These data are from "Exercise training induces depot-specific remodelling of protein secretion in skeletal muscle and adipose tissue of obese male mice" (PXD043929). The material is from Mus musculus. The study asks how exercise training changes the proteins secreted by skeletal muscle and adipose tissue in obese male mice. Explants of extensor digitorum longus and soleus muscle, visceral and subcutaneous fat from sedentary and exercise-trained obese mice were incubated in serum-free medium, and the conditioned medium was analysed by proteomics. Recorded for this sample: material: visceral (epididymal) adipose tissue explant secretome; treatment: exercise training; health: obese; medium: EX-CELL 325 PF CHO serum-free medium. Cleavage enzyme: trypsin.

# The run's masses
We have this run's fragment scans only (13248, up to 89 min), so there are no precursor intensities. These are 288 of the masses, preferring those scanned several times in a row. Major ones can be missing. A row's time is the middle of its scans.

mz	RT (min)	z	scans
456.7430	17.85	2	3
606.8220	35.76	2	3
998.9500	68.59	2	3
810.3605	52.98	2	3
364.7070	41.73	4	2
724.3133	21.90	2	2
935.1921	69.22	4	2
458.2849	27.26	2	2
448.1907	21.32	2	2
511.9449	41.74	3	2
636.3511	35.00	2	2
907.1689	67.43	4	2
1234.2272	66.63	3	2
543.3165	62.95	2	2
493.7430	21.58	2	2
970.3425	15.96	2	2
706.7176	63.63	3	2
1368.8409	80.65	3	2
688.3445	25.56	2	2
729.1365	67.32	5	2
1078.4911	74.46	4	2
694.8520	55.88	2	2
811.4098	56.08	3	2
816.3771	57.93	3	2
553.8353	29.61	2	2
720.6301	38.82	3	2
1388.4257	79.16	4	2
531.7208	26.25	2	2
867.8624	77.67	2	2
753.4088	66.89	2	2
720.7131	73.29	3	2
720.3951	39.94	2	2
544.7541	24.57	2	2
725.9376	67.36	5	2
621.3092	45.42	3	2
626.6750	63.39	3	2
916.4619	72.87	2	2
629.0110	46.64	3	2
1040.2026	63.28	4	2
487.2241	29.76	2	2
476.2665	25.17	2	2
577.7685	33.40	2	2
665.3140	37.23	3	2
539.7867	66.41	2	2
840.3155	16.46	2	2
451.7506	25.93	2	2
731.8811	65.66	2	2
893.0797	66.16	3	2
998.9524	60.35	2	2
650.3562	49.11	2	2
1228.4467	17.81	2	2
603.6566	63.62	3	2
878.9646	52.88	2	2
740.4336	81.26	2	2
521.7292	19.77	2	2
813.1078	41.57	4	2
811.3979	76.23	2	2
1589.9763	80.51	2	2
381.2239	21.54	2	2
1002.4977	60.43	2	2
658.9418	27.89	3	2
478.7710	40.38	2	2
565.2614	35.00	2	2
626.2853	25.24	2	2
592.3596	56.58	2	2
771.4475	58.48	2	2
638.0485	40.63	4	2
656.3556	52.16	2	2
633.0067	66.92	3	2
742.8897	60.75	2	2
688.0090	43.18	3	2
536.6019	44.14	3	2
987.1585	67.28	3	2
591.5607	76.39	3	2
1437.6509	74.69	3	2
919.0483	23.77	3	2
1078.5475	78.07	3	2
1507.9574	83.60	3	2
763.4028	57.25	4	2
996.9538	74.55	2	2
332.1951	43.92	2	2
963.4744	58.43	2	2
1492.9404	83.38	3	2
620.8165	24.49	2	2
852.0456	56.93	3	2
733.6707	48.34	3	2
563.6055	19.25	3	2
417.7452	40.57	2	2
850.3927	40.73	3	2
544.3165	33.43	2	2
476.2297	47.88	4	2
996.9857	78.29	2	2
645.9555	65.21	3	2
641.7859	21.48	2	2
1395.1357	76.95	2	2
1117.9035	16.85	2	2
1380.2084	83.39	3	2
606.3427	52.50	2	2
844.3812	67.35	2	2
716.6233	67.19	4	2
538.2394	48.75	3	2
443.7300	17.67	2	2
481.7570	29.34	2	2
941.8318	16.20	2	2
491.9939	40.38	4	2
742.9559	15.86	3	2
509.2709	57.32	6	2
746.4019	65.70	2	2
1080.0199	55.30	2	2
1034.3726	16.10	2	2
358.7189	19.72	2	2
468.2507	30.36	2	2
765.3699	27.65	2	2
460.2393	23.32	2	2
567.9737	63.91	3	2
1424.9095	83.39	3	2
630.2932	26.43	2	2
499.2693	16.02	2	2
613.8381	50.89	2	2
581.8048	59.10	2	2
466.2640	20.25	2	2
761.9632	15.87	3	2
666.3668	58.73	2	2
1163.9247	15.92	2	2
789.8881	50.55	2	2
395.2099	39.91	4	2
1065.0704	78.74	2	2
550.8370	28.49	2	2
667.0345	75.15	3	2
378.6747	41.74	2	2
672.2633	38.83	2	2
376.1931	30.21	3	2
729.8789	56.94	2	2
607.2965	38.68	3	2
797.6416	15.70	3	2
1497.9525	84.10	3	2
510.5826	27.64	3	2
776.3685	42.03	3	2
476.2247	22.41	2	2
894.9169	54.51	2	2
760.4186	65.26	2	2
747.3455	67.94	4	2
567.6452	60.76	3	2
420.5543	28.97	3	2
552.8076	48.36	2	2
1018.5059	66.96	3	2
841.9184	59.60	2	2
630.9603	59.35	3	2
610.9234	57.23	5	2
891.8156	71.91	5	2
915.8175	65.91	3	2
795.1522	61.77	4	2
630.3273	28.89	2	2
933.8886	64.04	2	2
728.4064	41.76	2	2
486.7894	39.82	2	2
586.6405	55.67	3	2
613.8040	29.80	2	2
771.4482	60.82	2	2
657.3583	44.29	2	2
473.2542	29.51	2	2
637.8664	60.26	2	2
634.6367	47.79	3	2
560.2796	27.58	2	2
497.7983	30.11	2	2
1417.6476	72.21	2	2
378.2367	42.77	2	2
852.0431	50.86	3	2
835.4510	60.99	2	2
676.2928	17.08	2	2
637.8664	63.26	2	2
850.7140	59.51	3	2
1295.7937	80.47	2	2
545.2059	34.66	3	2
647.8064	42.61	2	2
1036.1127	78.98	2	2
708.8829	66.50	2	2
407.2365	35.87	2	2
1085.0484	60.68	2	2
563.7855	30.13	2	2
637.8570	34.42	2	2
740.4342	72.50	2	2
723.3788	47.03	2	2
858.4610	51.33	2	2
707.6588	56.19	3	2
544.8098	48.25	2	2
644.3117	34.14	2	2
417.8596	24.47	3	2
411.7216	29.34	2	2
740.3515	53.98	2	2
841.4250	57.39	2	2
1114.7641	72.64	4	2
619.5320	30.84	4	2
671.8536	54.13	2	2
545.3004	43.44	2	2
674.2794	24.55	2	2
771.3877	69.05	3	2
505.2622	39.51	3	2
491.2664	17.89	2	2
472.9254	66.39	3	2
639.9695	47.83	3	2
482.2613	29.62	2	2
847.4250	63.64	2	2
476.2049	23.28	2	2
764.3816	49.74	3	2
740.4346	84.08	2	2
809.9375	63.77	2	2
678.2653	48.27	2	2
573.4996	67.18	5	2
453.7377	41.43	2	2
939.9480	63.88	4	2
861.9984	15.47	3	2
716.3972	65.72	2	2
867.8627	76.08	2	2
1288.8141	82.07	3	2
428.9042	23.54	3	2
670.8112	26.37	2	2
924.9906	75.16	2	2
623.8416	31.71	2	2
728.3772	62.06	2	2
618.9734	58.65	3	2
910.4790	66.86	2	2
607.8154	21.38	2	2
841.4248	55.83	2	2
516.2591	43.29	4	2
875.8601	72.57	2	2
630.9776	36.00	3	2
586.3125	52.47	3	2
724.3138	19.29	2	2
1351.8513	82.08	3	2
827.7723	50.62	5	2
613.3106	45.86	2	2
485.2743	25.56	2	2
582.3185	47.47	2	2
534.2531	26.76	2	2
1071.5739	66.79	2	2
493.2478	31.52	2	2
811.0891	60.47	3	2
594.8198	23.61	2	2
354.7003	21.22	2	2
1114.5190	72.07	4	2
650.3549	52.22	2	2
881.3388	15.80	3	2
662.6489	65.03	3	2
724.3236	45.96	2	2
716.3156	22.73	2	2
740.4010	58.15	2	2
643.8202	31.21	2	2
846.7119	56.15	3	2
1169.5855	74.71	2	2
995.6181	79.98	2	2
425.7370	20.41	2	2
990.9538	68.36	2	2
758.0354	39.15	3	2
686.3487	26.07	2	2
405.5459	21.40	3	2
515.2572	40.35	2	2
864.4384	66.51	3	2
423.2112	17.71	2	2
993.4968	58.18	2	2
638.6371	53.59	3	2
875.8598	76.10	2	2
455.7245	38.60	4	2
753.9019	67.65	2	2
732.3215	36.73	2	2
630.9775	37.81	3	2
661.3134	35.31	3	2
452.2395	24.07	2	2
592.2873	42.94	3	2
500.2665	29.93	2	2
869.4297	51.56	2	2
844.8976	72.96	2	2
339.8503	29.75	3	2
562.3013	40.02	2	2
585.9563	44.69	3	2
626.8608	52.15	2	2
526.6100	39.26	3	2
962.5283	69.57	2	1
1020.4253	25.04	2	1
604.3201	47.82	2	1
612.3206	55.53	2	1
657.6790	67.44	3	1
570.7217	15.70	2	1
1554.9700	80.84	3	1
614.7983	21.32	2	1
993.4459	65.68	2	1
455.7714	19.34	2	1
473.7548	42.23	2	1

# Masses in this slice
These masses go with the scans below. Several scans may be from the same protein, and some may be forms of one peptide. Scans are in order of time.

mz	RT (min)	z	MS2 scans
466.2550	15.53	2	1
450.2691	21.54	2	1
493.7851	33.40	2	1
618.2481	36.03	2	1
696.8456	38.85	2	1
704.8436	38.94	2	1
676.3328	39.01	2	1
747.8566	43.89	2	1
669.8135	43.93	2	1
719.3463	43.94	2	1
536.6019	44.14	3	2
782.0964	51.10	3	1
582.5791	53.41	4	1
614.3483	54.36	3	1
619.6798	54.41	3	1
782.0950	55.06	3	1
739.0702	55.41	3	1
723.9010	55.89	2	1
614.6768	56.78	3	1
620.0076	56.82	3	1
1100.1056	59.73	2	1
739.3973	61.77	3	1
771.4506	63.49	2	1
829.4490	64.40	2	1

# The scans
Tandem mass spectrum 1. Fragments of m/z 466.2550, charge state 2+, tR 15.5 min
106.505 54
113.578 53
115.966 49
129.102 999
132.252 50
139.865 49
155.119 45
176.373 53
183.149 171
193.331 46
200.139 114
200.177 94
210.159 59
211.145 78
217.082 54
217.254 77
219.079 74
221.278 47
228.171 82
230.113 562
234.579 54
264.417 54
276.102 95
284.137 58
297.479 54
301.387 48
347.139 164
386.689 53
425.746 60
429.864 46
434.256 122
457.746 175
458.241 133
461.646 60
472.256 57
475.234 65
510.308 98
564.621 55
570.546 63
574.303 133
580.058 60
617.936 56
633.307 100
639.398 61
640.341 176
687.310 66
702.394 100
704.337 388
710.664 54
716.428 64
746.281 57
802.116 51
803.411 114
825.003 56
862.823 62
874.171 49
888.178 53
ID: KVAGM[+15.9949]AKPN - firm
Source protein: Fatty acid-binding protein, adipocyte (Fabp4, P04117)
Peaks accounted for:
y2 230.113
y6 633.307
y7 704.337
y8 803.411
b2 228.171
b6 574.303
b7 702.394
y7-CH4SO 640.341
y7-NH3 687.310
b2-H2O 210.159
b2-NH3 211.145
a2 200.177
precursor-CH4SO^2 434.256
precursor-NH3^2 457.746
int AGM[+15.9949] 276.102
int AGM[+15.9949]A 347.139

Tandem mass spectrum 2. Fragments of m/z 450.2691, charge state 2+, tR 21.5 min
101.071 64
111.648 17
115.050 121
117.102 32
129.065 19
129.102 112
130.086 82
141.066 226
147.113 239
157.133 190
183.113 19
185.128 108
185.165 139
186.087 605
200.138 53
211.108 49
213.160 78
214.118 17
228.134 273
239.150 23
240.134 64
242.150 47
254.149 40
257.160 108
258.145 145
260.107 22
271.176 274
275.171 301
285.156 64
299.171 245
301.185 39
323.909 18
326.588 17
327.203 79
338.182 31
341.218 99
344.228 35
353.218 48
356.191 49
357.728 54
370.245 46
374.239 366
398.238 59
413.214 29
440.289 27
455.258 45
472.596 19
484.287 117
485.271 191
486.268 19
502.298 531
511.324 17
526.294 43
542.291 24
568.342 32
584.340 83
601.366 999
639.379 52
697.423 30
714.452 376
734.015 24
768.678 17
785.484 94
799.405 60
ID: GGALVQVQK - firm
Source protein: Fatty acid-binding protein, adipocyte (Fabp4, P04117)
Peaks accounted for:
y1 147.113
y2 275.171
y3 374.239
y4 502.298
y5 601.366
y5^2 301.185
y6 714.452
y6^2 357.728
y7 785.484
b2 115.050
b3 186.087
b4 299.171
b5 398.238
b6 526.294
y1-H2O 129.102
y1-NH3 130.086
y2-H2O 257.160
y2-NH3 258.145
y4-H2O 484.287
y4-NH3 485.271
y5-NH3 584.340
y6-NH3 697.423
a4 271.176
a5 370.245
int GA 129.065
int AL-CO 157.133
int AL 185.128
int LV-CO 185.165
int VQ-CO 200.138
int LV 213.160
int VQ 228.134
int GAL 242.150
int VQV 327.203
int LVQ 341.218
int QVQ 356.191
int LVQV 440.289
int VQVQ 455.258
imm(Q) 101.071

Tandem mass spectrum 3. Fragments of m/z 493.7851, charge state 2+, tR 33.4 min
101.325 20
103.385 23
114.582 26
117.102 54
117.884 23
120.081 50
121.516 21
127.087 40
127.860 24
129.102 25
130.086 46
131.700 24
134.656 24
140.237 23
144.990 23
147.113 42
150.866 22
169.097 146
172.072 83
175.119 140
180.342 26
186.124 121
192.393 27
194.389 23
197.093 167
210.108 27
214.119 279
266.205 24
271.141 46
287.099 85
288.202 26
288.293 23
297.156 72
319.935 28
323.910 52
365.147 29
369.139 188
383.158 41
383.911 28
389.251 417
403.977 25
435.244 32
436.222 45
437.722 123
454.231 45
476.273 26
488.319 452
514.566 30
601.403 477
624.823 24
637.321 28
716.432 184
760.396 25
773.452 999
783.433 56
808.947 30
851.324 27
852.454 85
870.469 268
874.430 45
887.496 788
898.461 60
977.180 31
ID: VNGDLVTIR - firm
Source protein: Fatty acid-binding protein, adipocyte (Fabp4, P04117)
Peaks accounted for:
y1 175.119
y2 288.202
y3 389.251
y4 488.319
y5 601.403
y6 716.432
y7 773.452
y8 887.496
b2 214.119
b3 271.141
y8-NH3 870.469
y8-H2O^2 435.244
b2-NH3 197.093
b4-NH3 369.139
a2 186.124
int NG 172.072
int NGD 287.099

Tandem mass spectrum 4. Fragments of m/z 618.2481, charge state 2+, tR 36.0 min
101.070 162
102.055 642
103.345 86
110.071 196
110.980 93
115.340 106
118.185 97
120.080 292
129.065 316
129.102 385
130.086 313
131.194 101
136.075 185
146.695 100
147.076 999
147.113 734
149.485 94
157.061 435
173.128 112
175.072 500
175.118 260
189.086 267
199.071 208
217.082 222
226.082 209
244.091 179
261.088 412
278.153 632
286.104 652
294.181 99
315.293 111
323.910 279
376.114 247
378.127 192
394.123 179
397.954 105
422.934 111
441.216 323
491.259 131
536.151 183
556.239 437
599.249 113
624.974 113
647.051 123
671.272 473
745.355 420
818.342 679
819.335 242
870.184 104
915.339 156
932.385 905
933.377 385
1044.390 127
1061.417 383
ID: SSENFDDYMK - firm
Source protein: Fatty acid-binding protein, adipocyte (Fabp4, P04117)
Peaks accounted for:
y1 147.113
y2 278.153
y3 441.216
y4 556.239
y5 671.272
y6 818.342
y7 932.385
y8 1061.417
b2 175.072
y1-H2O 129.102
y1-NH3 130.086
y8-NH3 1044.390
b2-H2O 157.061
b3-H2O 286.104
a2 147.076
int SE-CO 189.086
int SE-H2O 199.071
int SE 217.082
int EN-H2O 226.082
int EN 244.091
int FDD 378.127
int DDY 394.123
imm(E) 102.055
imm(F) 120.080
imm(Y) 136.075

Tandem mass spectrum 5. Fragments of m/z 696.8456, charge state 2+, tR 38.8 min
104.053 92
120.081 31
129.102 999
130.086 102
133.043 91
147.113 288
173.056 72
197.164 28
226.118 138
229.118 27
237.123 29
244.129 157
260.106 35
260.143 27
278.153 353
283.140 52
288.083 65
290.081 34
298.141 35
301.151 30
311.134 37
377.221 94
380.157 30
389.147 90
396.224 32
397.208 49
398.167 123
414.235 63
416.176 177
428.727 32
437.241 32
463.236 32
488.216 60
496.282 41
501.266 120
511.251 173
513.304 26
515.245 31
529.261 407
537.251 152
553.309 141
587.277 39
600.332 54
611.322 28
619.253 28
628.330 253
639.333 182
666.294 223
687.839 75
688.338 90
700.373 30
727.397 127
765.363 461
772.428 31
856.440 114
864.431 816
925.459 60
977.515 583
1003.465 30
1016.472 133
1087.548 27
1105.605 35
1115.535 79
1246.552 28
ID: DGDKLVVEC[+57.0215]VMK - firm
Source protein: Fatty acid-binding protein, adipocyte (Fabp4, P04117)
Peaks accounted for:
y1 147.113
y2 278.153
y3 377.221
y4 537.251
y5 666.294
y6 765.363
y7 864.431
y8 977.515
y9 1105.605
y9^2 553.309
y11^2 639.333
b2 173.056
b3 288.083
b4 416.176
b5 529.261
b6 628.330
b7 727.397
b8 856.440
b8^2 428.727
b9 1016.472
b10 1115.535
y1-H2O 129.102
y1-NH3 130.086
y2-H2O 260.143
b4-H2O 398.167
b5-H2O 511.251
a5 501.266
a6 600.332
a10 1087.548
precursor-H2O^2 687.839
precursor-NH3^2 688.338
int VE 229.118
int DK 244.129
int C[+57.0215]V 260.106
int EC[+57.0215] 290.081
int GDK 301.151
int VEC[+57.0215] 389.147
int GDKL 414.235
int VVEC[+57.0215] 488.216
imm(M) 104.053
imm(C(cam)) 133.043

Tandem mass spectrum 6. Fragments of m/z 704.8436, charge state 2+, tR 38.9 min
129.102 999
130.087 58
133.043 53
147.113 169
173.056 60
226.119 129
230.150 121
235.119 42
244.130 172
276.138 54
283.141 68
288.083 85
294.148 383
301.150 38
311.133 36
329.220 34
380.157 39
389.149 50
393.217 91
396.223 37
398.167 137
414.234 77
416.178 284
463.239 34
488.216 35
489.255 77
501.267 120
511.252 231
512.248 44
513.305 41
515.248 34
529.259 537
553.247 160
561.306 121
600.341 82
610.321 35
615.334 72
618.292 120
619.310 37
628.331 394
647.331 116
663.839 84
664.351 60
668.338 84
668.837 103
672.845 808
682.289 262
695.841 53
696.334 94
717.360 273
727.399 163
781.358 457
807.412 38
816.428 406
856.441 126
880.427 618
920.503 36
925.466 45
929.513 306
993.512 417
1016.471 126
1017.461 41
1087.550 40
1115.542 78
Compared with scan 5, the neutral mass is about 16.00 Da heavier. The peaks in common include that scan's b4, b5, b6, b7, b8, b9, b10 and y1. Shifted by that mass: that scan's y2 to 294.148, y3 to 393.217, y4 to 553.247, y5 to 682.289, y6 to 781.358.
ID: DGDKLVVEC[+57.0215]VM[+15.9949]K - firm
Source protein: Fatty acid-binding protein, adipocyte (Fabp4, P04117)
Peaks accounted for:
y1 147.113
y2 294.148
y3 393.217
y4 553.247
y5 682.289
y6 781.358
y7 880.427
y8 993.512
y9^2 561.306
y11^2 647.331
b2 173.056
b3 288.083
b4 416.178
b5 529.259
b6 628.331
b7 727.399
b8 856.441
b9 1016.471
b10 1115.542
y1-H2O 129.102
y1-NH3 130.087
y2-CH4SO 230.150
y2-H2O 276.138
y3-CH4SO 329.220
y5-CH4SO 618.292
y6-CH4SO 717.360
y7-CH4SO 816.428
y8-CH4SO 929.513
y11-CH4SO^2 615.334
b4-H2O 398.167
b5-H2O 511.252
b6-H2O 610.321
a5 501.267
a10 1087.550
precursor-CH4SO^2 672.845
precursor-H2O^2 695.841
precursor-NH3^2 696.334
int DK 244.130
int GDK 301.150
int VEC[+57.0215] 389.149
int GDKL 414.234
int VVEC[+57.0215] 488.216
imm(C(cam)) 133.043

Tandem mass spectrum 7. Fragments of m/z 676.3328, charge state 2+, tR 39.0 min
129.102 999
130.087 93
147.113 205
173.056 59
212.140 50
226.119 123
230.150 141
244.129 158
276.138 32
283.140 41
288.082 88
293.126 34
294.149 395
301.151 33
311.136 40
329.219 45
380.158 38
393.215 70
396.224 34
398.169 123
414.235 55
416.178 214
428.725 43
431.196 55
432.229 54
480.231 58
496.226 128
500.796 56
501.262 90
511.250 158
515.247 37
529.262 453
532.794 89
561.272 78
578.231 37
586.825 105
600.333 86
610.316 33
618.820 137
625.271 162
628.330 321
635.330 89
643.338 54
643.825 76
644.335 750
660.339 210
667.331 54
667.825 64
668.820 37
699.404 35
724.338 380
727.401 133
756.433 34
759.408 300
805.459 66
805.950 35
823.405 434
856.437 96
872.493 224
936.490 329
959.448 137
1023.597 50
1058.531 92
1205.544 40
Relative to scan 6, this peptide measures about 57.02 Da lighter. Recurring here: that scan's b4, b5, b6, b7, b8, y1, y2 and y3. Moved by the same mass: scan 6's b9 to 959.448, b10 to 1058.531, y4 to 496.226, y5 to 625.271, y6 to 724.338.
ID: DGDKLVVECVM[+15.9949]K - firm
Source protein: Fatty acid-binding protein, adipocyte (Fabp4, P04117)
Peaks accounted for:
y1 147.113
y2 294.149
y3 393.215
y4 496.226
y5 625.271
y6 724.338
y7 823.405
y8 936.490
y9^2 532.794
y11^2 618.820
b2 173.056
b3 288.082
b4 416.178
b5 529.262
b6 628.330
b7 727.401
b8 856.437
b8^2 428.725
b9 959.448
b9^2 480.231
b10 1058.531
b11 1205.544
y1-H2O 129.102
y1-NH3 130.087
y2-CH4SO 230.150
y2-H2O 276.138
y3-CH4SO 329.219
y4-CH4SO 432.229
y5-CH4SO 561.272
y6-CH4SO 660.339
y7-CH4SO 759.408
y8-CH4SO 872.493
y9-CH4SO^2 500.796
y11-CH4SO^2 586.825
b4-H2O 398.169
b5-H2O 511.250
b6-H2O 610.316
a6 600.333
a7 699.404
precursor-CH4SO^2 644.335
precursor-H2O^2 667.331
precursor-NH3^2 667.825
int DK 244.129
int GDK 301.151
int GDKL 414.235
int VVEC 431.196

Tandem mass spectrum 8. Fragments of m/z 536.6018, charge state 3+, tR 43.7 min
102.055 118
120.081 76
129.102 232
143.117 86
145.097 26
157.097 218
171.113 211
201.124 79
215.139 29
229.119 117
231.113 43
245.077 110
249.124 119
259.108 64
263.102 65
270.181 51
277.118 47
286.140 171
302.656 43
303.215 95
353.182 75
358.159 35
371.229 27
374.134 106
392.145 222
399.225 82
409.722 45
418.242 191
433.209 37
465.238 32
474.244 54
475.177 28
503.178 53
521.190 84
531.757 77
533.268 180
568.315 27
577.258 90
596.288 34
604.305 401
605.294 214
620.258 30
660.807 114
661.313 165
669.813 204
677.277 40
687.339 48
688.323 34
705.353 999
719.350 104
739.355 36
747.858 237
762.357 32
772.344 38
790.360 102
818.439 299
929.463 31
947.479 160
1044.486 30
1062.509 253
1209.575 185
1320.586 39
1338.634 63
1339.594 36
ID: LGVEFDEITADDRK - firm
Source protein: Fatty acid-binding protein, adipocyte (Fabp4, P04117)
Peaks accounted for:
y2 303.215
y3 418.242
y4 533.268
y5 604.305
y5^2 302.656
y6 705.353
y6^2 353.182
y7 818.439
y7^2 409.722
y8 947.479
y8^2 474.244
y9 1062.509
y9^2 531.757
y10 1209.575
y10^2 605.294
y11^2 669.813
y12^2 719.350
y13^2 747.858
b2 171.113
b3 270.181
b4 399.225
b6 661.313
b7 790.360
y1-H2O 129.102
y6-H2O 687.339
y6-NH3 688.323
y8-H2O 929.463
y8-H2O^2 465.238
y10-H2O^2 596.288
y11-H2O^2 660.807
a2 143.117
a4 371.229
int GV 157.097
int VE-CO 201.124
int IT 215.139
int VE 229.119
int DE 245.077
int EF-CO 249.124
int EF-H2O 259.108
int FD 263.102
int EF 277.118
int GVE 286.140
int DEI 358.159
int EFD-H2O 374.134
int EFD 392.145
int GVEF 433.209
int EFDE 521.190
imm(E) 102.055
imm(F) 120.081

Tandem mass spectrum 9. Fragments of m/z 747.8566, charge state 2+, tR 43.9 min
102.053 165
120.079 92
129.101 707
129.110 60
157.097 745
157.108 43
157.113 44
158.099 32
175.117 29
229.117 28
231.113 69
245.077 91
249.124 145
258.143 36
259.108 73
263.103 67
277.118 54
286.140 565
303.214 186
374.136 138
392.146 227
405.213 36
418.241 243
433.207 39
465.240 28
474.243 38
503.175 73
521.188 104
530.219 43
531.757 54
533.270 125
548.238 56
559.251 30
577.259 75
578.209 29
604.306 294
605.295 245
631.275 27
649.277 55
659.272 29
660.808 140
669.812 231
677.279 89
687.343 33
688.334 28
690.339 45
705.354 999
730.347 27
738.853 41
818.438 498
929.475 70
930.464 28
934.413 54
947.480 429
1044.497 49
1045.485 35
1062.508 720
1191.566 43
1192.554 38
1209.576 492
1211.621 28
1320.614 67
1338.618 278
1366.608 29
Compared with scan 8, the neutral mass is about 113.08 Da lighter. Recurring here: scan 8's y7, y8, y8^2, y9, y9^2, y10, y10^2 and y11^2. Shifted by that mass: scan 8's b3 to 157.097 (b2 here), b4 to 286.140 (b3 here), b6 to 548.238 (b5 here), b7 to 677.279 (b6 here).
ID: GVEFDEITADDRK - firm
Source protein: Fatty acid-binding protein, adipocyte (Fabp4, P04117)
Peaks accounted for:
y2 303.214
y3 418.241
y4 533.270
y5 604.306
y6 705.354
y7 818.438
y8 947.480
y8^2 474.243
y9 1062.508
y9^2 531.757
y10 1209.576
y10^2 605.295
y11 1338.618
y11^2 669.812
b2 157.097
b3 286.140
b4 433.207
b5 548.238
b6 677.279
y6-H2O 687.343
y8-H2O 929.475
y8-H2O^2 465.240
y9-H2O 1044.497
y9-NH3 1045.485
y10-H2O 1191.566
y10-NH3 1192.554
y11-H2O 1320.614
y11-H2O^2 660.808
b6-H2O 659.272
a2 129.101
a3 258.143
a4 405.213
precursor-H2O^2 738.853
int VE 229.117
int DE 245.077
int EF-CO 249.124
int EF-H2O 259.108
int FD 263.103
int EF 277.118
int EFD-H2O 374.136
int EFD 392.146
int EFDE 521.188
imm(F) 120.079
b2 iso1 158.099

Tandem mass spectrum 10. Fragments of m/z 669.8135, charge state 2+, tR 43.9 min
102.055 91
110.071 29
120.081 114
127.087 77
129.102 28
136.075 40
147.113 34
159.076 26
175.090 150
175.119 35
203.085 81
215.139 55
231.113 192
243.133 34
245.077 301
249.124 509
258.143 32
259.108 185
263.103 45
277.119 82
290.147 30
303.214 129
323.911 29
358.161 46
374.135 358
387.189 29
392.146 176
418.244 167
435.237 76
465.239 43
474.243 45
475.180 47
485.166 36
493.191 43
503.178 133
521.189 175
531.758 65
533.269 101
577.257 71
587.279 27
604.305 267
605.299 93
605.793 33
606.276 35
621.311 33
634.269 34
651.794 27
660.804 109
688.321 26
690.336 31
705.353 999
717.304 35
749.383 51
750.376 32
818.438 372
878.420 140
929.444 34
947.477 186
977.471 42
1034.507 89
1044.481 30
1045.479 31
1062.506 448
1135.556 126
Relative to scan 9, the neutral mass is about 156.09 Da lighter. The peaks in common include that scan's y4, y5, y6, y7, y8, y8^2, y9 and y9^2. Moved by the same mass: scan 9's b4 to 277.119 (b2 here), b5 to 392.146 (b3 here), b6 to 521.189 (b4 here).
ID: EFDEITADDRK - firm
Source protein: Fatty acid-binding protein, adipocyte (Fabp4, P04117)
Peaks accounted for:
y1 147.113
y2 303.214
y3 418.244
y4 533.269
y5 604.305
y6 705.353
y7 818.438
y8 947.477
y8^2 474.243
y9 1062.506
y9^2 531.758
b2 277.119
b3 392.146
b4 521.189
b5 634.269
y1-H2O 129.102
y5-NH3 587.279
y6-NH3 688.321
y8-H2O^2 465.239
y9-NH3 1045.479
b2-H2O 259.108
b3-H2O 374.135
b4-H2O 503.178
b6-H2O 717.304
a1 102.055
a2 249.124
a4 493.191
a5 606.276
precursor-H2O^2 660.804
int IT 215.139
int EI 243.133
int DE 245.077
int FD 263.103
int DEI 358.161
imm(F) 120.081

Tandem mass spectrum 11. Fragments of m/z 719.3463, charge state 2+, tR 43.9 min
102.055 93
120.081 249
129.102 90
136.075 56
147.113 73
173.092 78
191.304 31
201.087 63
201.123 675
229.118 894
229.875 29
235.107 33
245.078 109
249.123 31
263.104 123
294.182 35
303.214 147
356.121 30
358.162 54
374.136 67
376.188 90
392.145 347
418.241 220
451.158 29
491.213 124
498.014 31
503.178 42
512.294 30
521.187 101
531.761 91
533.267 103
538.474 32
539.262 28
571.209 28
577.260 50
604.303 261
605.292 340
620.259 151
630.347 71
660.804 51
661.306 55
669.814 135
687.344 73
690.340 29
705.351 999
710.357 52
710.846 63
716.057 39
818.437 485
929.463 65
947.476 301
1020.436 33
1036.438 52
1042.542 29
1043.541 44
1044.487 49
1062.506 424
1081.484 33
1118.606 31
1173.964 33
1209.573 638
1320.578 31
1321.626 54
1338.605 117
Against scan 9, this peptide measures about 57.02 Da lighter. Recurring here: scan 9's y7, y8, y9, y9^2, y10, y10^2, y11 and y11^2. Shifted by that mass: scan 9's b3 to 229.118 (b2 here), b4 to 376.188 (b3 here), b5 to 491.213 (b4 here), b6 to 620.259 (b5 here).
ID: VEFDEITADDRK - firm
Source protein: Fatty acid-binding protein, adipocyte (Fabp4, P04117)
Peaks accounted for:
y1 147.113
y2 303.214
y3 418.241
y4 533.267
y5 604.303
y6 705.351
y7 818.437
y8 947.476
y9 1062.506
y9^2 531.761
y10 1209.573
y10^2 605.292
y11 1338.605
y11^2 669.814
b2 229.118
b3 376.188
b4 491.213
b5 620.259
y1-H2O 129.102
y6-H2O 687.344
y8-H2O 929.463
y9-H2O 1044.487
y11-H2O^2 660.804
a2 201.123
int TA 173.092
int FD-CO 235.107
int DE 245.078
int FD 263.104
int DEI 358.162
int EFD-H2O 374.136
int EFD 392.145
int EFDE 521.187
imm(E) 102.055
imm(F) 120.081
y11-H2O^2 iso1 661.306

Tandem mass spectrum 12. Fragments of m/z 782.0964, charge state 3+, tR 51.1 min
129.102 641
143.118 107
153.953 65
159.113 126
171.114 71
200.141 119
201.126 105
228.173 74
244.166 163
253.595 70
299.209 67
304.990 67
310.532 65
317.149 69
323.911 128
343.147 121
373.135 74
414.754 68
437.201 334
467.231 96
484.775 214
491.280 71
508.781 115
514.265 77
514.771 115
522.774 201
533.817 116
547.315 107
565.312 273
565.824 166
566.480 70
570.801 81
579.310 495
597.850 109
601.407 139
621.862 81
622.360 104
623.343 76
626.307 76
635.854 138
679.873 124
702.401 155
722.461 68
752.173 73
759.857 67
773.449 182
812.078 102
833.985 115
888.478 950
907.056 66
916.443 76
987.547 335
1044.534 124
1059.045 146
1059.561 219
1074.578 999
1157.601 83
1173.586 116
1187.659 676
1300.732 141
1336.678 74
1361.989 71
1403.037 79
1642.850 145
ID: KVAGM[+15.9949]AKPNMIISVN[+0.9840]GDLVTIR - good
Source protein: Fatty acid-binding protein, adipocyte (Fabp4, P04117)
Peaks accounted for:
y5 601.407
y7 773.449
y8 888.478
y9 987.547
y10 1074.578
y11 1187.659
y12 1300.732
y20^2 1059.045
b2 228.173
b3 299.209
b7 702.401
b10 1044.534
b10^2 522.774
b11 1157.601
b11^2 579.310
b12^2 635.854
b10-NH3^2 514.265
b11-NH3^2 570.801
int VA-CO 143.118
int VA 171.114

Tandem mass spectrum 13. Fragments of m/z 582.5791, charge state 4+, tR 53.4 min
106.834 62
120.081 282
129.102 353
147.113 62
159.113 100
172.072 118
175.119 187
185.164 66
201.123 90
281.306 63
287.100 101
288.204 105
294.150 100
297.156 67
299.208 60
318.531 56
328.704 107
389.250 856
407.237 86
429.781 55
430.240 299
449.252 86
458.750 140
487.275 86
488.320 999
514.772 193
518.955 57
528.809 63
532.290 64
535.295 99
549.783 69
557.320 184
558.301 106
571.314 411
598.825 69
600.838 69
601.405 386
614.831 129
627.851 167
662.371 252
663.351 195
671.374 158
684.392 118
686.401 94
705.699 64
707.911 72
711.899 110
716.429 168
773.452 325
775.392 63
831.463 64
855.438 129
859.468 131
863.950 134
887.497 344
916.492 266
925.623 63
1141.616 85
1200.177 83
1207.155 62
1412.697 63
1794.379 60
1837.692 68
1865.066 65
Relative to scan 3, the neutral mass is about 1340.73 Da heavier. The peaks in common include that scan's y1, y2, y3, y4, y5, y6, y7 and y8.
ID: KVAGMAKPNMIISVNGDLVTIR - firm
Source protein: Fatty acid-binding protein, adipocyte (Fabp4, P04117)
Peaks accounted for:
y1 175.119
y2 288.204
y3 389.250
y4 488.320
y5 601.405
y6 716.429
y7 773.452
y8 887.497
b3 299.208
b5 487.275
b6 558.301
b7 686.401
b9^2 449.252
b10^2 514.772
b11 1141.616
b11^2 571.314
b12^2 627.851
b13^2 671.374
b15^3 518.955
b17^2 863.950
b13-H2O^2 662.371
b14-H2O^2 711.899
b17-NH3^2 855.438
int NG 172.072
int IS 201.123
int NGD 287.100

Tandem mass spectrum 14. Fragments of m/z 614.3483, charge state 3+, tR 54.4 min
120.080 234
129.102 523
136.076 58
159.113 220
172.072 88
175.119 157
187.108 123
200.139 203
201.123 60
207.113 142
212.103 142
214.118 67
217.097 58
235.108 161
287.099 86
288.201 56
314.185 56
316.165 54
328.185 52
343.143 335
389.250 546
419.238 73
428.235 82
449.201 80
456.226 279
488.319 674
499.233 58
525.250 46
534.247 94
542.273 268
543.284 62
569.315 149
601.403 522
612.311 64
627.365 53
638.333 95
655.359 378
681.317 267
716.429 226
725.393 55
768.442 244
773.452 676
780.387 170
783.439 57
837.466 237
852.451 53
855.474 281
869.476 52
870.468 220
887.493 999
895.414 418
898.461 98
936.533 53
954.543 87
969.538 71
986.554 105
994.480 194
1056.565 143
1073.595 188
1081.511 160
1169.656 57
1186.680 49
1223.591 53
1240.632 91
Relative to scan 13, this peptide measures about 486.26 Da lighter. The peaks in common include that scan's y1, y2, y3, y4, y5, y6, y7 and y8. Shifted by that mass, divided by the ion's charge: that scan's b7 to 200.139 (b2 here), b11 to 655.359 (b6 here), b11^2 to 328.185 (b6^2 here).
ID: AKPNMIISVNGDLVTIR - firm
Source protein: Fatty acid-binding protein, adipocyte (Fabp4, P04117)
Peaks accounted for:
y1 175.119
y2 288.201
y3 389.250
y4 488.319
y5 601.403
y6 716.429
y7 773.452
y8 887.493
y9 986.554
y10 1073.595
y11 1186.680
b2 200.139
b5 542.273
b6 655.359
b6^2 328.185
b7 768.442
b8 855.474
b9 954.543
b12 1240.632
y8-H2O 869.476
y8-NH3 870.468
y9-NH3 969.538
y10-NH3 1056.565
y11-NH3 1169.656
b5-NH3 525.250
b6-NH3 638.333
b8-H2O 837.466
b8-H2O^2 419.238
b9-H2O 936.533
b12-NH3^2 612.311
a6 627.365
int SV-CO 159.113
int NG 172.072
int SV 187.108
int IS 201.123
int PN 212.103
int VN 214.118
int NGD 287.099
int PNM 343.143
int PNMI 456.226
int PNMII 569.315
Likely interfering peptide: FSVDVFEETR [z=2] - b2 235.108, b4 449.201, y4 534.247, y5 681.317, y6 780.387, y7 895.414, y8 994.480, y9 1081.511

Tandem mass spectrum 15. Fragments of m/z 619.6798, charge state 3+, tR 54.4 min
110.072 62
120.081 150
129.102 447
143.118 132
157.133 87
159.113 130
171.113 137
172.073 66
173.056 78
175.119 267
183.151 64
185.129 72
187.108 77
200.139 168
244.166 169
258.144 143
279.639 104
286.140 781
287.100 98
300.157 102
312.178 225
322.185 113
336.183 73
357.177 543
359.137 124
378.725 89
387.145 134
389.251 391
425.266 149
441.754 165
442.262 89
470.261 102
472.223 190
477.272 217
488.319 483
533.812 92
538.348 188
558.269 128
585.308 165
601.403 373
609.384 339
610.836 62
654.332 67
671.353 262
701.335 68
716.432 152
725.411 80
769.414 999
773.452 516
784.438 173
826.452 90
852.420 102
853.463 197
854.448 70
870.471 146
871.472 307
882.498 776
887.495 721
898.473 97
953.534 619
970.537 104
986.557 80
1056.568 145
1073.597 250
Compared with scan 14, this peptide measures about 15.99 Da heavier. Shared peaks include that scan's y3, y4, y5, y6, y7, y8, y9 and y10. Shifted by that mass, divided by the ion's charge: scan 14's b5 to 558.269, b6 to 671.353, b6^2 to 336.183, b7 to 784.438, b8 to 871.472.
ID: AKPNM[+15.9949]IISVNGDLVTIR - firm
Source protein: Fatty acid-binding protein, adipocyte (Fabp4, P04117)
Peaks accounted for:
y1 175.119
y3 389.251
y4 488.319
y5 601.403
y6 716.432
y7 773.452
y8 887.495
y9 986.557
y10 1073.597
b2 200.139
b5 558.269
b5^2 279.639
b6 671.353
b6^2 336.183
b7 784.438
b8 871.472
b9 970.537
y8-NH3 870.471
y10-NH3 1056.568
b6-NH3 654.332
b8-H2O 853.463
b8-NH3 854.448
int GDL 286.140
int NGD 287.100
int PNM[+15.9949] 359.137
int PNM[+15.9949]I 472.223
int PNM[+15.9949]II 585.308

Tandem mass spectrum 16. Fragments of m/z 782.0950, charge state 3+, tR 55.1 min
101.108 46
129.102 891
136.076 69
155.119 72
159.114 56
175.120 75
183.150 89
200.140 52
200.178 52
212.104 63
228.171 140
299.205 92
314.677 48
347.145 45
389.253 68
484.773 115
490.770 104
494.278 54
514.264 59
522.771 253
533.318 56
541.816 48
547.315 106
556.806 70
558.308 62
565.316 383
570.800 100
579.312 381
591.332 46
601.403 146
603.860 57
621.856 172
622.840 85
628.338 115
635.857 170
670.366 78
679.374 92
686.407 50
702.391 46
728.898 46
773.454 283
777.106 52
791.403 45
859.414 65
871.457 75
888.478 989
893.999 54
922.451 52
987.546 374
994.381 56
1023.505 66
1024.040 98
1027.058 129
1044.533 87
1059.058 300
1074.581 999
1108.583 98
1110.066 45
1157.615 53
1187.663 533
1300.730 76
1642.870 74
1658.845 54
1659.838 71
Same precursor as scan 12, but 4 min later. A modification may sit on another residue here, which would move the fragments between the two sites. The peaks in common include scan 12's y5, y7, y8, y9, y10, y11, y12 and y20^2.
ID: KVAGMAKPNM[+15.9949]IISVN[+0.9840]GDLVTIR - fair; else KVAGMAKP[+15.9949]NMIISVN[+0.9840]GDLVTIR - speculative; else KVAGM[+15.9949]AKPNMIISVN[+0.9840]GDLVTIR - speculative
Source protein: Fatty acid-binding protein, adipocyte (Fabp4, P04117)
Fragments explained for the leading candidate:
y1 175.120
y3 389.253
y5 601.403
y7 773.454
y8 888.478
y9 987.546
y9^2 494.278
y10 1074.581
y11 1187.663
y12 1300.730
y16^2 893.999
y20^2 1059.058
y21^2 1108.583
b2 228.171
b3 299.205
b6 558.308
b7 686.407
b10 1044.533
b10^2 522.771
b11 1157.615
b11^2 579.312
b12^2 635.857
b13^2 679.374
b14^2 728.898
y8-NH3 871.457
y20-CH4SO^2 1027.058
b10-NH3^2 514.264
b11-NH3^2 570.800
b13-H2O^2 670.366
a1 101.108
a2 200.178
int AK 200.140
int PN 212.104

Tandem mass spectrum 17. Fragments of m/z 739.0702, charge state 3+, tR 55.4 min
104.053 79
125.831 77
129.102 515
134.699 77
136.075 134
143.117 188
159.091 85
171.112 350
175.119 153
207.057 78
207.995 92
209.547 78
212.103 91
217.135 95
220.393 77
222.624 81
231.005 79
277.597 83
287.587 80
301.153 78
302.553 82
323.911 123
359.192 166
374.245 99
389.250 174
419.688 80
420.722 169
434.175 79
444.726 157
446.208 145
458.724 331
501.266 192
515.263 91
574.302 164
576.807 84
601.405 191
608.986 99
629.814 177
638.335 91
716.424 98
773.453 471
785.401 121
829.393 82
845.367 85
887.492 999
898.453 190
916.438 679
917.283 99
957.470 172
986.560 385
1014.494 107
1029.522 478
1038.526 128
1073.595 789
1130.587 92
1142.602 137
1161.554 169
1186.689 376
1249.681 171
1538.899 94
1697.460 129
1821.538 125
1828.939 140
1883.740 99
Compared with scan 15, the neutral mass is about 358.17 Da heavier. The peaks in common include scan 15's y1, y3, y5, y6, y7, y8, y9 and y10. Moved by the same mass, divided by the ion's charge: that scan's b5 to 916.438 (b9 here), b5^2 to 458.724 (b9^2 here), b6 to 1029.522 (b10 here), b6^2 to 515.263 (b10^2 here), b7 to 1142.602 (b11 here).
ID: VAGM[+15.9949]AKPNMIISVNGDLVTIR - firm
Source protein: Fatty acid-binding protein, adipocyte (Fabp4, P04117)
Peaks accounted for:
y1 175.119
y3 389.250
y5 601.405
y6 716.424
y7 773.453
y8 887.492
y9 986.560
y10 1073.595
y11 1186.689
b2 171.112
b5 446.208
b6 574.302
b8 785.401
b9 916.438
b9^2 458.724
b10 1029.522
b10^2 515.263
b11 1142.602
a2 143.117
int PN 212.103
int SVN 301.153
imm(M) 104.053

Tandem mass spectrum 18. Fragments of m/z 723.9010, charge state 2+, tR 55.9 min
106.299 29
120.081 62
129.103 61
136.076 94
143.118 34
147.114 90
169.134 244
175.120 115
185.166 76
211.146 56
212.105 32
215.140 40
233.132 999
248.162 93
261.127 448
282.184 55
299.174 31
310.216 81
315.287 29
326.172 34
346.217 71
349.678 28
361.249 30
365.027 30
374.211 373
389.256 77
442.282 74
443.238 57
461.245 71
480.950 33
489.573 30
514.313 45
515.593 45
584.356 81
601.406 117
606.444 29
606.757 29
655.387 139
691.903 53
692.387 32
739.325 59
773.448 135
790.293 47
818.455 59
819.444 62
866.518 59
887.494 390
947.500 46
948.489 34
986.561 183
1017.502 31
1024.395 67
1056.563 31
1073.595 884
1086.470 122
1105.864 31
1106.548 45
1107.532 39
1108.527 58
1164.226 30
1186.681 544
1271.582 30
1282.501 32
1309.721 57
Relative to scan 15, this peptide measures about 410.23 Da lighter. The peaks in common include scan 15's y1, y3, y5, y7, y8, y9 and y10. Moved by the same mass: that scan's b6 to 261.127 (b2 here), b7 to 374.211 (b3 here), b8 to 461.245 (b4 here).
ID: M[+15.9949]IISVNGDLVTIR - firm
Source protein: Fatty acid-binding protein, adipocyte (Fabp4, P04117)
Peaks accounted for:
y1 175.120
y3 389.256
y5 601.406
y7 773.448
y8 887.494
y9 986.561
y10 1073.595
y11 1186.681
b2 261.127
b3 374.211
b4 461.245
y10-NH3 1056.563
b3-CH4SO 310.216
b4-H2O 443.238
a2 233.132
a3 346.217
precursor-CH4SO^2 691.903
int TI 215.140

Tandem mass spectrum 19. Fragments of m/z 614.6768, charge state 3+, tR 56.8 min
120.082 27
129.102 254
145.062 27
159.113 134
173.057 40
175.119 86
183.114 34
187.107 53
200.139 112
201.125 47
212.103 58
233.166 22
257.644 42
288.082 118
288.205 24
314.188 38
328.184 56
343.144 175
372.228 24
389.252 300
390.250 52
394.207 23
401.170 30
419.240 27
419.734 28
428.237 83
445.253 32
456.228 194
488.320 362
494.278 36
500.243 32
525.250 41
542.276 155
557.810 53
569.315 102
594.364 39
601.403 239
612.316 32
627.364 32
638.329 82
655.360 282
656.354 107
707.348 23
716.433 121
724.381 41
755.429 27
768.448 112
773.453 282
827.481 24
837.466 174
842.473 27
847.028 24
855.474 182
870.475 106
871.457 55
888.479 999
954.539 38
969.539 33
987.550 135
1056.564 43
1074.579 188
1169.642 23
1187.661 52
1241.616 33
Relative to scan 14, this peptide measures about 0.99 Da heavier. Recurring here: that scan's b9, y1, y2, y3, y4, y5, y6 and y7. Shifted by that mass: scan 14's b12 to 1241.616, y8 to 888.479, y9 to 987.550, y10 to 1074.579, y11 to 1187.661.
ID: AKPNMIISVN[+0.9840]GDLVTIR - good
Source protein: Fatty acid-binding protein, adipocyte (Fabp4, P04117)
Peaks accounted for:
y1 175.119
y2 288.205
y3 389.252
y4 488.320
y5 601.403
y6 716.433
y7 773.453
y8 888.479
y9 987.550
y9^2 494.278
y10 1074.579
y11 1187.661
b2 200.139
b5 542.276
b6 655.360
b6^2 328.184
b7 768.448
b8 855.474
b8^2 428.237
b9 954.539
b12 1241.616
y3-NH3 372.228
y8-H2O 870.475
y8-NH3 871.457
y9-H2O 969.539
y10-H2O 1056.564
y11-H2O 1169.642
b2-NH3 183.114
b4-NH3 394.207
b5-NH3 525.250
b6-NH3 638.329
b8-H2O 837.466
b8-H2O^2 419.240
a6 627.364
a8 827.481
int N[+0.9840]G-CO 145.062
int SV-CO 159.113
int N[+0.9840]G 173.057
int SV 187.107
int IS 201.125
int PN 212.103
int N[+0.9840]GD 288.082
int PNM 343.144
int N[+0.9840]GDL 401.170
int PNMI 456.228
int PNMII 569.315

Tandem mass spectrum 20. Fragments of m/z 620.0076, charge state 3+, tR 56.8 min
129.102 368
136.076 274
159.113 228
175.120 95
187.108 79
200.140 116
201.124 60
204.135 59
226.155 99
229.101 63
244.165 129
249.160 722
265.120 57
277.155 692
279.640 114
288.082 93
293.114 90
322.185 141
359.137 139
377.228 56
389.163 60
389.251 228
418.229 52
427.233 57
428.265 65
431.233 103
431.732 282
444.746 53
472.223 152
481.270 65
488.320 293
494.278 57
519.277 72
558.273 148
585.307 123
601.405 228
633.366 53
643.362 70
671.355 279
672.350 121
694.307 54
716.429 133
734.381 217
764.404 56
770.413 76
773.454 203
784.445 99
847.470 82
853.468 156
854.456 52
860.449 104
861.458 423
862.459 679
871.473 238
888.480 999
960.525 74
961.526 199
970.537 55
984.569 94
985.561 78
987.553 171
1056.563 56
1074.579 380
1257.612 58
Relative to scan 15, the neutral mass is about 0.98 Da heavier. The peaks in common include scan 15's b8, b9, y1, y3, y4, y5, y6 and y7. Shifted by that mass: that scan's y8 to 888.480, y9 to 987.553, y10 to 1074.579.
ID: AKPNM[+15.9949]IISVN[+0.9840]GDLVTIR - tentative; else AKP[+15.9949]NMIISVN[+0.9840]GDLVTIR - tentative
Source protein: Fatty acid-binding protein, adipocyte (Fabp4, P04117)
Fragments explained for the leading candidate:
y1 175.120
y3 389.251
y4 488.320
y5 601.405
y6 716.429
y7 773.454
y8 888.480
y8^2 444.746
y9 987.553
y9^2 494.278
y10 1074.579
b2 200.140
b5 558.273
b5^2 279.640
b6 671.355
b7 784.445
b8 871.473
b9 970.537
b12 1257.612
y10-H2O 1056.563
b8-H2O 853.468
b8-H2O^2 427.233
a6 643.362
int N[+0.9840]GD 288.082
int PNM[+15.9949] 359.137
int PNM[+15.9949]I 472.223
int PNM[+15.9949]II 585.307

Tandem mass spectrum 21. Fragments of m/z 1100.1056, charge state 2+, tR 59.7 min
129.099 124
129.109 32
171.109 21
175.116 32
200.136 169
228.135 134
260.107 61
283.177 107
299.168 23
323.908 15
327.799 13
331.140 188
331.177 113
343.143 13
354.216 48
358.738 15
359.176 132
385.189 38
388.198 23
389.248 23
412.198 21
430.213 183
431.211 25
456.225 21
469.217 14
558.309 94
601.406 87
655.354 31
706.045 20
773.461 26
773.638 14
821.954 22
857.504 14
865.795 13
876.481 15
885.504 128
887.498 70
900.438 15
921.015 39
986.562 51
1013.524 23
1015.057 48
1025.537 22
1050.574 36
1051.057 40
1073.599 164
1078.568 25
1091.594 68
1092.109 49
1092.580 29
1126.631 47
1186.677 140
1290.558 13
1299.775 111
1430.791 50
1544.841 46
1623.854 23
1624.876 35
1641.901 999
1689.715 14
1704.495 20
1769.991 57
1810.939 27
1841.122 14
Against scan 17, this peptide measures about 15.99 Da lighter. The peaks in common include scan 17's y1, y3, y5, y7, y8, y9, y10 and y11. Moved by the same mass: that scan's b5 to 430.213, b6 to 558.309, b9 to 900.438, b10 to 1013.524, b11 to 1126.631.
ID: VAGMAKPNMIISVNGDLVTIR - firm
Source protein: Fatty acid-binding protein, adipocyte (Fabp4, P04117)
Peaks accounted for:
y1 175.116
y3 389.248
y5 601.406
y7 773.461
y8 887.498
y9 986.562
y10 1073.599
y11 1186.677
y12 1299.775
y13 1430.791
y14 1544.841
y15 1641.901
y16 1769.991
y16^2 885.504
y17^2 921.015
y19^2 1015.057
y20^2 1050.574
b2 171.109
b3 228.135
b4 359.176
b5 430.213
b6 558.309
b7 655.354
b9 900.438
b10 1013.524
b11 1126.631
b18 1810.939
y15-NH3 1624.876
y16-H2O^2 876.481
b5-H2O 412.198
a3 200.136
precursor-NH3^2 1091.594
int AGM 260.107
int PNM 343.143
int PNMI 456.225

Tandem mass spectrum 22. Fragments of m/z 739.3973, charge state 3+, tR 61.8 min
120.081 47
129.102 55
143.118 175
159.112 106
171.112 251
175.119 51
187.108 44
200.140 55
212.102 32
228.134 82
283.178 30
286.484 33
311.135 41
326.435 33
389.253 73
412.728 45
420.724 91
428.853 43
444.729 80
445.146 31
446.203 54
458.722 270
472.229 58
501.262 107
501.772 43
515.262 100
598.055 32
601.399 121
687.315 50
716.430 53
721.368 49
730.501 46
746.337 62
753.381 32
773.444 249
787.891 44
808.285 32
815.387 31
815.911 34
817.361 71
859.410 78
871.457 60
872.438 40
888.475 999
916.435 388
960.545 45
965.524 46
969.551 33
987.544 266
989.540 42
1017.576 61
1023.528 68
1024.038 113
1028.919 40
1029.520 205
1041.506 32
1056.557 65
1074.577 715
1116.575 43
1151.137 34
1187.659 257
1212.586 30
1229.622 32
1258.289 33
Against scan 17, the neutral mass is about 0.98 Da heavier. Shared peaks include scan 17's b9^2, b10, b10^2, y1, y3, y5, y6 and y7. Shifted by that mass: that scan's y8 to 888.475, y9 to 987.544, y10 to 1074.577, y11 to 1187.659.
ID: VAGM[+15.9949]AKPNMIISVN[+0.9840]GDLVTIR - good; else VAGMAKPNM[+15.9949]IISVN[+0.9840]GDLVTIR - speculative
Source protein: Fatty acid-binding protein, adipocyte (Fabp4, P04117)
Fragments explained for the leading candidate:
y1 175.119
y3 389.253
y5 601.399
y6 716.430
y7 773.444
y8 888.475
y9 987.544
y10 1074.577
y11 1187.659
y19^2 1023.528
b2 171.112
b3 228.134
b5 446.203
b9 916.435
b9^2 458.722
b10 1029.520
b10^2 515.262
b12 1229.622
y8-NH3 871.457
y10-H2O 1056.557
b10-CH4SO 965.524
a2 143.118
a3 200.140
int SV-CO 159.112
int SV 187.108
int PN 212.102
y19^2 iso1 1024.038

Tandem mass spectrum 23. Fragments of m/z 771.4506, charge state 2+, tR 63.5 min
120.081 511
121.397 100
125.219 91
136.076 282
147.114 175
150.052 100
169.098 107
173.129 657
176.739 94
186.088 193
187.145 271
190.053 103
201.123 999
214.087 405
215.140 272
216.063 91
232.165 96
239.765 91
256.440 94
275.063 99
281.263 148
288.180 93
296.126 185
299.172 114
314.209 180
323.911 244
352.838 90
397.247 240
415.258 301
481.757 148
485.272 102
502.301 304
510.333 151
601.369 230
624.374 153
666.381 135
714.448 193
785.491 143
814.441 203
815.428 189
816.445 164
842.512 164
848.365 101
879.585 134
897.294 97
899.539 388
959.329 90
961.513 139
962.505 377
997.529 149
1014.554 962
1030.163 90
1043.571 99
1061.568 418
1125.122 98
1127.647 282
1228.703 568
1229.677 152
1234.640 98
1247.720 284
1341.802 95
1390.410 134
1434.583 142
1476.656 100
Against scan 2, the neutral mass is about 642.36 Da heavier. Recurring here: that scan's y1, y4, y5, y6 and y7.
ID: SIITLDGGALVQVQK - firm
Source protein: Fatty acid-binding protein, adipocyte (Fabp4, P04117)
Peaks accounted for:
y1 147.114
y4 502.301
y5 601.369
y6 714.448
y7 785.491
y8 842.512
y9 899.539
y10 1014.554
y11 1127.647
y12 1228.703
b2 201.123
b3 314.209
b4 415.258
y4-NH3 485.272
y10-NH3 997.529
b4-H2O 397.247
b5-H2O 510.333
a2 173.129
int GGA 186.088
int IT-CO 187.145
int IT 215.140
int GGAL 299.172

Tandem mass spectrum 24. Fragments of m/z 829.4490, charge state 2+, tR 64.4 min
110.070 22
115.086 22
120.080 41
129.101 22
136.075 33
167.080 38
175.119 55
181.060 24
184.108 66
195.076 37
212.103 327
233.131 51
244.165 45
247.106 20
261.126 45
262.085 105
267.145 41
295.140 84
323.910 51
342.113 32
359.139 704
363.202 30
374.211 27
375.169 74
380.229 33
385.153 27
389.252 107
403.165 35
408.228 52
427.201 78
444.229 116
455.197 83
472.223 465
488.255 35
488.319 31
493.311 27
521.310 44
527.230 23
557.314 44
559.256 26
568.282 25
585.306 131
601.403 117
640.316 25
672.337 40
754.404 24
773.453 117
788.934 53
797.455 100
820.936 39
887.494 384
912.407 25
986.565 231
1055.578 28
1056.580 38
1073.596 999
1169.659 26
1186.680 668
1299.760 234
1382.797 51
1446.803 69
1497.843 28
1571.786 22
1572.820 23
Against scan 15, the neutral mass is about 199.13 Da lighter. The peaks in common include scan 15's y1, y3, y4, y5, y7, y8, y9 and y10. Moved by the same mass: scan 15's b5 to 359.139 (b3 here), b6 to 472.223 (b4 here), b7 to 585.306 (b5 here), b8 to 672.337 (b6 here).
ID: PNM[+15.9949]IISVNGDLVTIR - firm
Source protein: Fatty acid-binding protein, adipocyte (Fabp4, P04117)
Peaks accounted for:
y1 175.119
y3 389.252
y4 488.319
y5 601.403
y7 773.453
y8 887.494
y9 986.565
y10 1073.596
y11 1186.680
y12 1299.760
y13 1446.803
b2 212.103
b3 359.139
b4 472.223
b5 585.306
b6 672.337
y10-H2O 1055.578
y11-NH3 1169.659
y13-CH4SO 1382.797
b2-NH3 195.076
b3-CH4SO 295.140
b3-NH3 342.113
b4-NH3 455.197
b5-CH4SO 521.310
b5-NH3 568.282
a2 184.108
a4 444.229
a5 557.314
precursor-CH4SO^2 797.455
precursor-NH3^2 820.936
int M[+15.9949]I-CO 233.131
int M[+15.9949]I 261.126
int NM[+15.9949] 262.085
int M[+15.9949]II 374.211
int NM[+15.9949]I 375.169
int NM[+15.9949]II 488.255

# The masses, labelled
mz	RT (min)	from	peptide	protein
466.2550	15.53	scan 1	KVAGM[+15.9949]AKPN	Fabp4
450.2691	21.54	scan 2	GGALVQVQK	Fabp4
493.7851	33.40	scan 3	VNGDLVTIR	Fabp4
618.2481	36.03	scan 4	SSENFDDYMK	Fabp4
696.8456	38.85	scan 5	DGDKLVVEC[+57.0215]VMK	Fabp4
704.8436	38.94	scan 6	DGDKLVVEC[+57.0215]VM[+15.9949]K	Fabp4
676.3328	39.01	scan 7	DGDKLVVECVM[+15.9949]K	Fabp4
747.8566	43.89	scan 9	GVEFDEITADDRK	Fabp4
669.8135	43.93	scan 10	EFDEITADDRK	Fabp4
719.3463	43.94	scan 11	VEFDEITADDRK	Fabp4
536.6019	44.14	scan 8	LGVEFDEITADDRK	Fabp4
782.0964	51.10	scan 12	KVAGM[+15.9949]AKPNMIISVN[+0.9840]GDLVTIR	Fabp4
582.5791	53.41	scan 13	KVAGMAKPNMIISVNGDLVTIR	Fabp4
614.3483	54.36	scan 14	AKPNMIISVNGDLVTIR	Fabp4
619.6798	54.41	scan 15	AKPNM[+15.9949]IISVNGDLVTIR	Fabp4
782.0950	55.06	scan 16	KVAGMAKPNM[+15.9949]IISVN[+0.9840]GDLVTIR (site uncertain)	Fabp4
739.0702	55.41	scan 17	VAGM[+15.9949]AKPNMIISVNGDLVTIR	Fabp4
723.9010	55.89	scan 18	M[+15.9949]IISVNGDLVTIR	Fabp4
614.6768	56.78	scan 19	AKPNMIISVN[+0.9840]GDLVTIR	Fabp4
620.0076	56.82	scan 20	AKPNM[+15.9949]IISVN[+0.9840]GDLVTIR (site uncertain)	Fabp4
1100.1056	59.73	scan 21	VAGMAKPNMIISVNGDLVTIR	Fabp4
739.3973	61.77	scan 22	VAGM[+15.9949]AKPNMIISVN[+0.9840]GDLVTIR (site uncertain)	Fabp4
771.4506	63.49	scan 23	SIITLDGGALVQVQK	Fabp4
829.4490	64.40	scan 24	PNM[+15.9949]IISVNGDLVTIR	Fabp4

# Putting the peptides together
- Scans 1, 2, 3, 4, 5, 6, 7, 8, 9, 10, 11, 12, 13, 14, 15, 16, 17, 18, 19, 20, 21, 22, 23 and 24: 15 peptides of Fatty acid-binding protein, adipocyte (Fabp4, P04117). These scans cover residues 13-22, 32-53, 67-80, 83-97 and 110-121 of its 132 residues.